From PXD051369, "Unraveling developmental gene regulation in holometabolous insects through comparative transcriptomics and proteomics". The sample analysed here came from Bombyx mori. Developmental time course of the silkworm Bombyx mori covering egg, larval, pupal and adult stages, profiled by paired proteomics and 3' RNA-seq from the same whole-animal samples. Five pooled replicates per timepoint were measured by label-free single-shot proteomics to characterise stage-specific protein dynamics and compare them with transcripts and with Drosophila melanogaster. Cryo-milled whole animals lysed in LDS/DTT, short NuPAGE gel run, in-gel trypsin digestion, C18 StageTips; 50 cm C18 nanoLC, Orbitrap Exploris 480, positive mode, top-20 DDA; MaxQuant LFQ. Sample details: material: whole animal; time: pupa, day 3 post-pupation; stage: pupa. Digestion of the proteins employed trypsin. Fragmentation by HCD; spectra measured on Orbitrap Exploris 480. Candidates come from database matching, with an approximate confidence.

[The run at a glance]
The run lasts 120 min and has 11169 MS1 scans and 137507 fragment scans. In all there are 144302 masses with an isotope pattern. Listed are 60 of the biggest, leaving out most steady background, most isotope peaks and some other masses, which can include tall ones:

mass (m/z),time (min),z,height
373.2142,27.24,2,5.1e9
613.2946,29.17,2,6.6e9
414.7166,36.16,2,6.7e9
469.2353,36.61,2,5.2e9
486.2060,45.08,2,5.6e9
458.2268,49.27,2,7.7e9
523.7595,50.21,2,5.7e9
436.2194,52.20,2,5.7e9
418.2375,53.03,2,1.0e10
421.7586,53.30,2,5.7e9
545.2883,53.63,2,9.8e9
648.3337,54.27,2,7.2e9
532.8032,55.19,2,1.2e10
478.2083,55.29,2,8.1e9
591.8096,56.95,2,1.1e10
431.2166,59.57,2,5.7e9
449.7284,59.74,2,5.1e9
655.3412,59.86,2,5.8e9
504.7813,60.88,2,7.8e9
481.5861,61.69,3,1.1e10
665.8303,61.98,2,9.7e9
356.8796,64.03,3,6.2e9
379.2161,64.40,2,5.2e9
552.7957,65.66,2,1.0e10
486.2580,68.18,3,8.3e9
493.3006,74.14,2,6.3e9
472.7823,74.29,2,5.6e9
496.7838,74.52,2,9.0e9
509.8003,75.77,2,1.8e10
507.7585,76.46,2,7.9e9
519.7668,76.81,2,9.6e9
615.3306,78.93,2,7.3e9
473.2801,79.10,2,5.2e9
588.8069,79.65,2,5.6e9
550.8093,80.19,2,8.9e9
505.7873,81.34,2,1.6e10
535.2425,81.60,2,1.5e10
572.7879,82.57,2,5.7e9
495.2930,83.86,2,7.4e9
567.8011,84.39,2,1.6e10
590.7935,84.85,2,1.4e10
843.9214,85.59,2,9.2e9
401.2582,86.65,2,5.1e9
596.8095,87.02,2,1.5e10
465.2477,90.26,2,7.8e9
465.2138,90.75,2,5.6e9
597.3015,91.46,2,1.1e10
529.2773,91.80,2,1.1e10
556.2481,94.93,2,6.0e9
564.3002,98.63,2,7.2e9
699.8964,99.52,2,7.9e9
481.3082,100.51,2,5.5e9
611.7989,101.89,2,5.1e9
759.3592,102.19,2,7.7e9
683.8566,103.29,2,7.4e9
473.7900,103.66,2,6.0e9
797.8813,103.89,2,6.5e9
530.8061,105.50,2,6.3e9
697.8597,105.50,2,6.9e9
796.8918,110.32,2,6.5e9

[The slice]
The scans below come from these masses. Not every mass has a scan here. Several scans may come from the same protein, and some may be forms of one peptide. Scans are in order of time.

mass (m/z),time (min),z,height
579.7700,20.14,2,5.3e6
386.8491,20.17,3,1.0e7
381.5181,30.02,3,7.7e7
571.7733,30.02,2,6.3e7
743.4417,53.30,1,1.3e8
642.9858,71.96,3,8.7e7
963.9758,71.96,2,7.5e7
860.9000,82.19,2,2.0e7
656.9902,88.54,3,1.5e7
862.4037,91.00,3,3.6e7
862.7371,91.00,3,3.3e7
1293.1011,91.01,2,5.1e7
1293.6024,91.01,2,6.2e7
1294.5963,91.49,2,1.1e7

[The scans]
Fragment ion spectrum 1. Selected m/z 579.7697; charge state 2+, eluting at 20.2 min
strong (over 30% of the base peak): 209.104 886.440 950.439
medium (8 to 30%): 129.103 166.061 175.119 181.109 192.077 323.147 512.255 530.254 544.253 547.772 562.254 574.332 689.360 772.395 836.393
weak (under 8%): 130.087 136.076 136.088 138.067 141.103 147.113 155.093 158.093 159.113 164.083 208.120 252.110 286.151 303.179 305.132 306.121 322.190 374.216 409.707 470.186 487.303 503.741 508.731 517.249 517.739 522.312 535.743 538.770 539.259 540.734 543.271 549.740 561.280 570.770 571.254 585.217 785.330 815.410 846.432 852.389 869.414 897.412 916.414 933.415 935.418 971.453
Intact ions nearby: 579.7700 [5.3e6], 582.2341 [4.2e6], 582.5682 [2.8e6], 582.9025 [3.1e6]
Peptide call: AHNM(ox)DSLAQR - 99%
Source protein: Uncharacterized protein (A0A8R2M5H8)
Fragment matches:
209.10: b2
886.44: y8-CH4SO
950.44: y8
544.25: y9 2+
181.11: a2
574.33: y5
772.40: y7-CH4SO
512.26: y9-CH4SO 2+
175.12: y1
547.77: prec-CH4SO 2+
689.36: y6
323.15: b3
836.39: y7
374.22: y3
252.11: int HN
535.74: y9-NH3 2+
571.25: prec-NH3 2+
286.15: y2-NH3
487.30: y4
933.42: y8-NH3
303.18: y2
570.77: prec-H2O 2+
306.12: b3-NH3
158.09: y1-NH3
470.19: b4
785.33: b7

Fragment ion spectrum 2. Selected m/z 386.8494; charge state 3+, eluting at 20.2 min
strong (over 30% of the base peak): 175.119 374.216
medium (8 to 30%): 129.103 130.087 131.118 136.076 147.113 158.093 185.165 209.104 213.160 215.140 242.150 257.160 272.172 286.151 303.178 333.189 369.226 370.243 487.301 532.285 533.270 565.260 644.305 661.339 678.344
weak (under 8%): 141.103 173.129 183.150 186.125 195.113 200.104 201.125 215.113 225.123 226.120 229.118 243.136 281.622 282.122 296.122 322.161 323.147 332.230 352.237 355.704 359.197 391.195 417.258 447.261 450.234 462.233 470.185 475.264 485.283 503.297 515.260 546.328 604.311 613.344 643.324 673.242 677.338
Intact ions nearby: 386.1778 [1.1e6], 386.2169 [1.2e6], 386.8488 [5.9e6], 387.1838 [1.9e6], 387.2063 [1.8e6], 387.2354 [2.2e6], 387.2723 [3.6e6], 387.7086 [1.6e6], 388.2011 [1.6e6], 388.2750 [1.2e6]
Same neutral mass as scan 1, in a different charge state and at about the same time. The peaks in common include that scan's b2, b3, b4, y1, y2, y3 and y4.
Peptide call: AHNM(ox)DSLAQR - 99%
Source protein: Uncharacterized protein (A0A8R2M5H8)
Fragment matches:
175.12: y1
374.22: y3
158.09: y1-NH3
286.15: y2-NH3
487.30: y4
303.18: y2
209.10: b2
323.15: b3
470.19: b4

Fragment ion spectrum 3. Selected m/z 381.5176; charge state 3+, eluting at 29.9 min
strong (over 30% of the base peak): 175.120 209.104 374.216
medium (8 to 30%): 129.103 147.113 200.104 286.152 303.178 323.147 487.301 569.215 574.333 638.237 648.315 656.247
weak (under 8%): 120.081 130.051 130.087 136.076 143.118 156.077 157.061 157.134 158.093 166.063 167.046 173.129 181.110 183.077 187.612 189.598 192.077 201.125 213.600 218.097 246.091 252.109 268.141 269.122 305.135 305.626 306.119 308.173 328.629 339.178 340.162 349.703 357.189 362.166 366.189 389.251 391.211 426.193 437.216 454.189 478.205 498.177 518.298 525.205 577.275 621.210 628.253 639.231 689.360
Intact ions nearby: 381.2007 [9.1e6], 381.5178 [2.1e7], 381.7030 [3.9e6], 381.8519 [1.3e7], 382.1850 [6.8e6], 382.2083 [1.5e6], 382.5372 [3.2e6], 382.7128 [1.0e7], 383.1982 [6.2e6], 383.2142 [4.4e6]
Relative to scan 1, this peptide measures about 15.99 Da lighter. Recurring here: that scan's b2, b3, y1, y2, y3, y4, y5 and y6. Moved by the same mass: that scan's b4 to 454.19.
Peptide call: AHNMDSLAQR - 99%
Source protein: Uncharacterized protein (A0A8R2M5H8)
Fragment matches:
374.22: y3
209.10: b2
175.12: y1
323.15: b3
303.18: y2
487.30: y4
656.25: b6
638.24: b6-H2O
574.33: y5
286.15: y2-NH3
569.22: b5
200.10: int AQ
454.19: b4
173.13: int SL-CO
357.19: y3-NH3
181.11: a2
158.09: y1-NH3
305.14: b3-H2O
187.61: y3 2+
252.11: int HN
246.09: int NM
306.12: b3-NH3
426.19: a4
628.25: a6
498.18: int HNMD
201.13: int SL
689.36: y6
328.63: b6 2+
218.10: int NM-CO

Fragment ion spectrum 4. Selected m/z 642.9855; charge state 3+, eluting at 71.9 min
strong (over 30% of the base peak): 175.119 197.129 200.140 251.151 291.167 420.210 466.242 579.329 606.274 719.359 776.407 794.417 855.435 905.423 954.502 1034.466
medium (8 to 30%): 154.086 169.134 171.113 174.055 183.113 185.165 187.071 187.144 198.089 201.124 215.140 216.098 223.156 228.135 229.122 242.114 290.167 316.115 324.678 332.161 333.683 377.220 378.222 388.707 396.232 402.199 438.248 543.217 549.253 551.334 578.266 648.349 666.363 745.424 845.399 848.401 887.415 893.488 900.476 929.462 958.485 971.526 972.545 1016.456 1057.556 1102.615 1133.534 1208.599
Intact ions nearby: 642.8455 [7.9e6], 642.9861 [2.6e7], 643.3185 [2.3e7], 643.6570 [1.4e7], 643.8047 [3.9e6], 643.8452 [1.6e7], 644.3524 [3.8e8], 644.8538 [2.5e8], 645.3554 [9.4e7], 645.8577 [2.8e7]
Peptide call: HLSGAISQVEGELGEEGSK - 99%
Source protein: Uncharacterized protein (A0A8R2M5H8)
Fragment matches:
466.24: b5
905.42: y9
606.27: y6
579.33: b6
794.42: b8
1034.47: y10
719.36: y7
200.14: int QV-CO
251.15: b2
776.41: b8-H2O
291.17: y3
420.21: y4
648.35: b7-H2O
1133.53: y11
183.11: int LS-H2O
228.14: int QV
216.10: int SQ
324.68: b7-H2O 2+
1016.46: y10-H2O
666.36: b7
187.07: int EG
893.49: b9
333.68: b7 2+
848.40: y8
201.12: int LS
551.33: a6
290.17: b6 2+
223.16: a2
438.25: a5
388.71: b8-H2O 2+
171.11: int LG
549.25: y5
1208.60: b12
198.09: int SQ-H2O
316.12: int EGE
402.20: y4-H2O
887.42: y9-H2O

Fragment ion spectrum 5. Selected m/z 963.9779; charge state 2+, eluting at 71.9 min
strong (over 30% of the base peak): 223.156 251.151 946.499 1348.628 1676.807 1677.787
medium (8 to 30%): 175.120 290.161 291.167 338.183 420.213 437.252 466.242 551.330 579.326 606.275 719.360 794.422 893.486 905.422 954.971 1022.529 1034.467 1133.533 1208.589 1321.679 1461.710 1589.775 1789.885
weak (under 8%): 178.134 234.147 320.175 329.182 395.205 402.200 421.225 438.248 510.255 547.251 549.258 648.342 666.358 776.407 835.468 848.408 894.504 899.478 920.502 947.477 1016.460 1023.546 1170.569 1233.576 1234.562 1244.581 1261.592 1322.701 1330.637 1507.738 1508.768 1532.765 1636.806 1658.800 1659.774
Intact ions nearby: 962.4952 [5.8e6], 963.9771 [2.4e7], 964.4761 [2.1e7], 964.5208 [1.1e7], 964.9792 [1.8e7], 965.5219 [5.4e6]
The same neutral mass as scan 4, at another charge and at about the same time. Recurring here: scan 4's y4, y5, y6, y7, y8, y9, y10 and y11.
Peptide call: HLSGAISQVEGELGEEGSK - 99%
Source protein: Uncharacterized protein (A0A8R2M5H8)
Fragment matches:
251.15: b2
223.16: a2
1676.81: y17
1348.63: y13
466.24: b5
606.28: y6
905.42: y9
1034.47: y10
579.33: b6
291.17: y3
719.36: y7
420.21: y4
954.97: prec-H2O 2+
1133.53: y11
1461.71: y14
1589.78: y16
1022.53: b10
1208.59: b12
893.49: b9
338.18: b3
794.42: b8
551.33: a6
1789.89: y18
1321.68: b13
1261.59: y12
1658.80: y17-H2O
1507.74: b15
666.36: b7
438.25: a5
234.15: y2
329.18: int ISQ
1016.46: y10-H2O
776.41: b8-H2O
1659.77: y17-NH3
320.18: b3-H2O
402.20: y4-H2O
395.21: b4
648.34: b7-H2O
549.26: y5
848.41: y8

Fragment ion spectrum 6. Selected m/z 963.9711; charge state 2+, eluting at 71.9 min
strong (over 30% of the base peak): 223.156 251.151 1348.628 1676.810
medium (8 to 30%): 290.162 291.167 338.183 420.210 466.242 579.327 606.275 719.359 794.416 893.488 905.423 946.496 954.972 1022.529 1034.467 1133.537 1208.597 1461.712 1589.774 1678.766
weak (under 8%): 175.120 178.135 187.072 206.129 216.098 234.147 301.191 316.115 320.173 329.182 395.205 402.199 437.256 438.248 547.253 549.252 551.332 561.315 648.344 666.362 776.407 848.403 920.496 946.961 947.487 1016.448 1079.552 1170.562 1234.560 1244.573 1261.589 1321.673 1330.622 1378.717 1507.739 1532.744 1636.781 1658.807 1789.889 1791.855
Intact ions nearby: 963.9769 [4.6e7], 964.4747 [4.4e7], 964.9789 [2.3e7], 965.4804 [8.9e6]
Same neutral mass as scan 4, in a different charge state and at about the same time. The peaks in common include that scan's y4, y5, y6, y7, y8, y9, y10 and y11.
Peptide call: HLSGAISQVEGELGEEGSK - 99%
Source protein: Uncharacterized protein (A0A8R2M5H8)
Fragment matches:
251.15: b2
223.16: a2
1676.81: y17
1348.63: y13
606.28: y6
905.42: y9
579.33: b6
466.24: b5
291.17: y3
1034.47: y10
719.36: y7
954.97: prec-H2O 2+
420.21: y4
1133.54: y11
1461.71: y14
893.49: b9
1022.53: b10
1208.60: b12
1589.77: y16
338.18: b3
794.42: b8
551.33: a6
1261.59: y12
1789.89: y18
438.25: a5
666.36: b7
1321.67: b13
234.15: y2
848.40: y8
329.18: int ISQ
395.21: b4
1507.74: b15
549.25: y5
776.41: b8-H2O
1636.78: b16
1532.74: y15
1244.57: y12-NH3
1016.45: y10-H2O
320.17: b3-H2O
402.20: y4-H2O
1079.55: b11
187.07: int EG
648.34: b7-H2O
1330.62: y13-H2O
561.32: b6-H2O
216.10: int SQ
316.12: int EGE

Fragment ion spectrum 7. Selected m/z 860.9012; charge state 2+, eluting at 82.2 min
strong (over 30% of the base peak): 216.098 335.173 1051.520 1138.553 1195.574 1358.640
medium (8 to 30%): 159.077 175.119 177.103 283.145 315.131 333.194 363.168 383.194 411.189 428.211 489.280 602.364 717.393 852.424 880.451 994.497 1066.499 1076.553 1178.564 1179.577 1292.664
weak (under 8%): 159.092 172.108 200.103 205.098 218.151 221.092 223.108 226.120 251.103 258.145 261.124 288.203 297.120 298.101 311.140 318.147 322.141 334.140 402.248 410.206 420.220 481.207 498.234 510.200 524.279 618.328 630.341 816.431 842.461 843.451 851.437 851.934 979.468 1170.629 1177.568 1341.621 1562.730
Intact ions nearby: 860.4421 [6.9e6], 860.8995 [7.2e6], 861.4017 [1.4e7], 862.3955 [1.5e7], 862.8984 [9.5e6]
Peptide call: SAGFYGSGNYDLSNLR - 99%
Source protein: Uncharacterized protein (A0A8R2M5H8)
Fragment matches:
1195.57: y11
1358.64: y12
216.10: b3
335.17: a4
1138.55: y10
1051.52: y9
602.36: y5
717.39: y6
159.08: b2
880.45: y7
177.10: int GF-CO
175.12: y1
489.28: y4
363.17: b4
994.50: y8
283.15: int FY-CO
1178.56: y11-H2O M+1
1177.57: y11-H2O
205.10: int GF
1341.62: y12-NH3
1562.73: y14
402.25: y3
221.09: int YG
288.20: y2
311.14: int FY

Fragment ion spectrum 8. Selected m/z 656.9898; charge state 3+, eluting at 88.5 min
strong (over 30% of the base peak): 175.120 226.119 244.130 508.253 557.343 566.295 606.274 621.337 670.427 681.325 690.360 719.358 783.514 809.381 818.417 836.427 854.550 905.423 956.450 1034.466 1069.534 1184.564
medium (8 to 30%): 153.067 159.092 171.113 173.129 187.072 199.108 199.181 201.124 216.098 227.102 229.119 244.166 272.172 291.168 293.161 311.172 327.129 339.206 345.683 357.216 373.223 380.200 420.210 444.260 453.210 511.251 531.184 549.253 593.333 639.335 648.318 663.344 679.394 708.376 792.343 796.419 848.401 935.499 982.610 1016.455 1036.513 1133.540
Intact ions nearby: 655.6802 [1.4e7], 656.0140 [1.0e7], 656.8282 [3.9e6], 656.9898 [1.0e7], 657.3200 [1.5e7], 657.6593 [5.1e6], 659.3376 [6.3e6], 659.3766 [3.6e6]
Peptide call: (ac)-HLSGAISQVEGELGEEGSK - 50%
Source protein: Uncharacterized protein (A0A8R2M5H8), if the peptide is right
Fragment matches:
508.25: b5
905.42: y9
621.34: b6
836.43: b8
606.27: y6
1034.47: y10
719.36: y7
690.36: b7-H2O
818.42: b8-H2O
216.10: int SGA
1133.54: y11
420.21: y4
291.17: y3
935.50: b9
1016.46: y10-H2O
708.38: b7
345.68: b7-H2O 2+
293.16: b2
549.25: y5
848.40: y8
311.17: b6 2+

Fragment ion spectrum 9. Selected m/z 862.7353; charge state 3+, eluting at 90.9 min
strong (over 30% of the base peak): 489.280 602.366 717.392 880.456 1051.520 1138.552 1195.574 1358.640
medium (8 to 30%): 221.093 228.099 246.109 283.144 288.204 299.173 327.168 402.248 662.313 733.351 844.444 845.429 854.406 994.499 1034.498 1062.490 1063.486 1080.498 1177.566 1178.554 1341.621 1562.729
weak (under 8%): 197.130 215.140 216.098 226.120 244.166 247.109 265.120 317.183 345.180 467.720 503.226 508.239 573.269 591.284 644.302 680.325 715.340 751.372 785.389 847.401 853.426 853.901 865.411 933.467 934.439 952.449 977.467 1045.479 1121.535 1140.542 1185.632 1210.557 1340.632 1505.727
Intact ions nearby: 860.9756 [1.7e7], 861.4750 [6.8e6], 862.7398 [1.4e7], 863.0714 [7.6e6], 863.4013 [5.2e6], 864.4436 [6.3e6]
Peptide call: TGSVYTAANSAGFYGSGNYDLSNLR via the M+1 peak - 99%
Source protein: Uncharacterized protein (A0A8R2M5H8)
Fragment matches:
1195.57: y11
717.39: y6
602.37: y5
1051.52: y9
1358.64: y12
880.46: y7
489.28: y4
1138.55: y10
228.10: b3-H2O
994.50: y8
246.11: b3
1178.55: y11-NH3
327.17: b4-H2O
1562.73: y14
1080.50: b12
402.25: y3
1063.49: b12-H2O M+1
1341.62: y12-NH3
662.31: b7-H2O
1177.57: y11-H2O
1062.49: b12-H2O
1034.50: y9-NH3
733.35: b8-H2O
221.09: int YG
288.20: y2
680.33: b7
345.18: b4
317.18: a4
247.11: int YT-H2O
508.24: b5
1340.63: y12-H2O
591.28: b6-H2O
216.10: int SAG
265.12: int YT
952.45: b10
934.44: b10-H2O
751.37: b8
977.47: y8-NH3
865.41: b9
847.40: b9-H2O
1121.54: y10-NH3

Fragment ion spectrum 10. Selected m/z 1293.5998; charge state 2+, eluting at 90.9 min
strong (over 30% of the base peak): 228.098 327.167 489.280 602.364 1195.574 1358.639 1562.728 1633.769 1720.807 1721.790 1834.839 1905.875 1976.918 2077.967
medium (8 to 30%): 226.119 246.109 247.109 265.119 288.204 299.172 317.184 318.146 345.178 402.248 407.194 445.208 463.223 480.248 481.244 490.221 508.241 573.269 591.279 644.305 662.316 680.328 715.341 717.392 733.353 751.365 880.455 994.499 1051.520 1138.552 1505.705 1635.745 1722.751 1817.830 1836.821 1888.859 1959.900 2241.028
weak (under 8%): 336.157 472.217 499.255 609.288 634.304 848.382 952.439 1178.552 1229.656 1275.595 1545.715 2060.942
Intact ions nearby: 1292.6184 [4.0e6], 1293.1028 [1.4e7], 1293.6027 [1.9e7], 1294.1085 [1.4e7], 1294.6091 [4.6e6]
Peptide call: TGSVYTAANSAGFYGSGNYDLSNLR via the M+1 peak - 99%
Source protein: Uncharacterized protein (A0A8R2M5H8)
Fragment matches:
1562.73: y14
1195.57: y11
1358.64: y12
602.36: y5
1834.84: y17
1905.88: y18
1720.81: y16
1633.77: y15
1976.92: y19
327.17: b4-H2O
489.28: y4
2077.97: y20
228.10: b3-H2O
1051.52: y9
1505.71: y13
246.11: b3
662.32: b7-H2O
1138.55: y10
717.39: y6
733.35: b8-H2O
345.18: b4
591.28: b6-H2O
402.25: y3
1817.83: y17-NH3
880.46: y7
288.20: y2
265.12: int YT
2241.03: y21
317.18: a4
508.24: b5
1888.86: y18-NH3
480.25: a5
751.37: b8
407.19: int GSVY
318.15: int YTA-H2O
680.33: b7
1959.90: y19-NH3
247.11: int YT-H2O
994.50: y8
952.44: b10
1545.72: y14-NH3
848.38: b9-NH3
609.29: b6
2060.94: y20-NH3
1178.55: y11-NH3
336.16: int YTA

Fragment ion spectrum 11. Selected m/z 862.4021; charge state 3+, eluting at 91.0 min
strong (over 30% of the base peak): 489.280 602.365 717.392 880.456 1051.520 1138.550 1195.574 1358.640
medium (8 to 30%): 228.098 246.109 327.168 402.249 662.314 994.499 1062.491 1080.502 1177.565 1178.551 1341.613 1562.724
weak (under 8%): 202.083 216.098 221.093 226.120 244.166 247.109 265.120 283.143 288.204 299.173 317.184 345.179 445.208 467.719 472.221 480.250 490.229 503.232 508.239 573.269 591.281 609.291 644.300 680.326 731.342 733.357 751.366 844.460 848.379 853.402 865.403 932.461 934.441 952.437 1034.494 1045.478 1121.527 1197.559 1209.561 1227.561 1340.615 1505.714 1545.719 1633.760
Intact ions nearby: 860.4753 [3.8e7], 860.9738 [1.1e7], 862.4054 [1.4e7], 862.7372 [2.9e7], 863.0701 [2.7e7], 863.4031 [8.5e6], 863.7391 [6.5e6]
Relative to scan 7, the neutral mass is about 864.40 Da heavier. Recurring here: that scan's y6, y7, y8, y9, y10, y11, y12 and y14. Shifted by that mass: that scan's b3 to 1080.50 (b12 here), b4 to 1227.56 (b13 here).
Peptide call: TGSVYTAANSAGFYGSGNYDLSNLR - 99%
Source protein: Uncharacterized protein (A0A8R2M5H8)
Fragment matches:
1195.57: y11
717.39: y6
602.37: y5
1051.52: y9
1358.64: y12
489.28: y4
880.46: y7
1138.55: y10
228.10: b3-H2O
994.50: y8
1178.55: y11-NH3
246.11: b3
327.17: b4-H2O
1562.72: y14
1080.50: b12
1062.49: b12-H2O
662.31: b7-H2O
402.25: y3
1341.61: y12-NH3
1177.57: y11-H2O
1034.49: y9-NH3
288.20: y2
733.36: b8-H2O
680.33: b7
751.37: b8
216.10: int SAG
952.44: b10
221.09: int YG
591.28: b6-H2O
1505.71: y13
317.18: a4
345.18: b4
1121.53: y10-NH3
865.40: b9
202.08: int NS
848.38: b9-NH3
1340.62: y12-H2O
247.11: int YT-H2O
1227.56: b13
508.24: b5
1633.76: y15
1209.56: b13-H2O
934.44: b10-H2O
1545.72: y14-NH3
609.29: b6
480.25: a5
490.23: b5-H2O
265.12: int YT

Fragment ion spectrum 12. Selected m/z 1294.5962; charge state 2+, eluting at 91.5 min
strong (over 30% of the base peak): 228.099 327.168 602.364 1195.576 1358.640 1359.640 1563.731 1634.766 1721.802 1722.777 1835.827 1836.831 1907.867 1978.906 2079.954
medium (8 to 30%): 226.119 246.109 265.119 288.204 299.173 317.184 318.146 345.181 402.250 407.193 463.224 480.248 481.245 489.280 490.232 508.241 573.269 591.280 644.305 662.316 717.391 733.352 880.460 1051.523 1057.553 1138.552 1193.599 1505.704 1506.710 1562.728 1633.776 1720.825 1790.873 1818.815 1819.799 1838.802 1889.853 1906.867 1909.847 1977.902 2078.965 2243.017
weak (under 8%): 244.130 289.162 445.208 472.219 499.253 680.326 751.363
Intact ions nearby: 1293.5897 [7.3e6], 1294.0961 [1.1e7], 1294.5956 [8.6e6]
Peptide call: TGSVYTAAN(deam)SAGFYGSGNYDLSNLR via the M+2 peak - 90%
Source protein: Uncharacterized protein (A0A8R2M5H8)
Fragment matches:
1836.83: y17 M+1
1907.87: y18 M+1
602.36: y5
1563.73: y14 M+1
1634.77: y15 M+1
1195.58: y11
1978.91: y19 M+1
1359.64: y12 M+1
1835.83: y17
2079.95: y20 M+1
327.17: b4-H2O
228.10: b3-H2O
1358.64: y12
1720.83: y16
1562.73: y14
1906.87: y18
246.11: b3
1633.78: y15
489.28: y4
1051.52: y9
1506.71: y13 M+1
717.39: y6
662.32: b7-H2O
345.18: b4
733.35: b8-H2O
1977.90: y19
1138.55: y10
317.18: a4
265.12: int YT
490.23: b5-H2O
288.20: y2
591.28: b6-H2O
402.25: y3
2078.97: y20
226.12: int GSV-H2O
508.24: b5
480.25: a5
1505.70: y13
407.19: int GSVY
1889.85: y18-NH3
1818.82: y17-NH3
880.46: y7
680.33: b7
751.36: b8
244.13: int GSV

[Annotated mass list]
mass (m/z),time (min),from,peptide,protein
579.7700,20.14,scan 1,AHNM(ox)DSLAQR,Uncharacterized protein (A0A8R2M5H8)
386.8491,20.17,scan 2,AHNM(ox)DSLAQR,Uncharacterized protein (A0A8R2M5H8)
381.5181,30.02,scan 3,AHNMDSLAQR,Uncharacterized protein (A0A8R2M5H8)
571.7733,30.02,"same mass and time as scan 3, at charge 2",AHNMDSLAQR,Uncharacterized protein (A0A8R2M5H8)
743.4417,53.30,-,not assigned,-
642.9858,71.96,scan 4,HLSGAISQVEGELGEEGSK,Uncharacterized protein (A0A8R2M5H8)
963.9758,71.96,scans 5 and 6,HLSGAISQVEGELGEEGSK,Uncharacterized protein (A0A8R2M5H8)
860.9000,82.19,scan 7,SAGFYGSGNYDLSNLR,Uncharacterized protein (A0A8R2M5H8)
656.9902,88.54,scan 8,(ac)-HLSGAISQVEGELGEEGSK (only a guess),"Uncharacterized protein (A0A8R2M5H8), if the peptide is right"
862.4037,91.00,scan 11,TGSVYTAANSAGFYGSGNYDLSNLR,Uncharacterized protein (A0A8R2M5H8)
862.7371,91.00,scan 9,TGSVYTAANSAGFYGSGNYDLSNLR via the M+1 peak,Uncharacterized protein (A0A8R2M5H8)
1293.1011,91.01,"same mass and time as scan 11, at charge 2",TGSVYTAANSAGFYGSGNYDLSNLR,Uncharacterized protein (A0A8R2M5H8)
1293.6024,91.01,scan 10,TGSVYTAANSAGFYGSGNYDLSNLR via the M+1 peak,Uncharacterized protein (A0A8R2M5H8)
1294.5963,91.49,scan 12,TGSVYTAAN(deam)SAGFYGSGNYDLSNLR via the M+2 peak,Uncharacterized protein (A0A8R2M5H8)

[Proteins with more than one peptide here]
- Scans 1, 2, 3, 4, 5, 6, 7, 9, 10, 11 and 12: 4 peptides of Uncharacterized protein (A0A8R2M5H8). These scans cover residues 57-85 and 88-112 of its 1151 residues. Scan 8 may belong here too.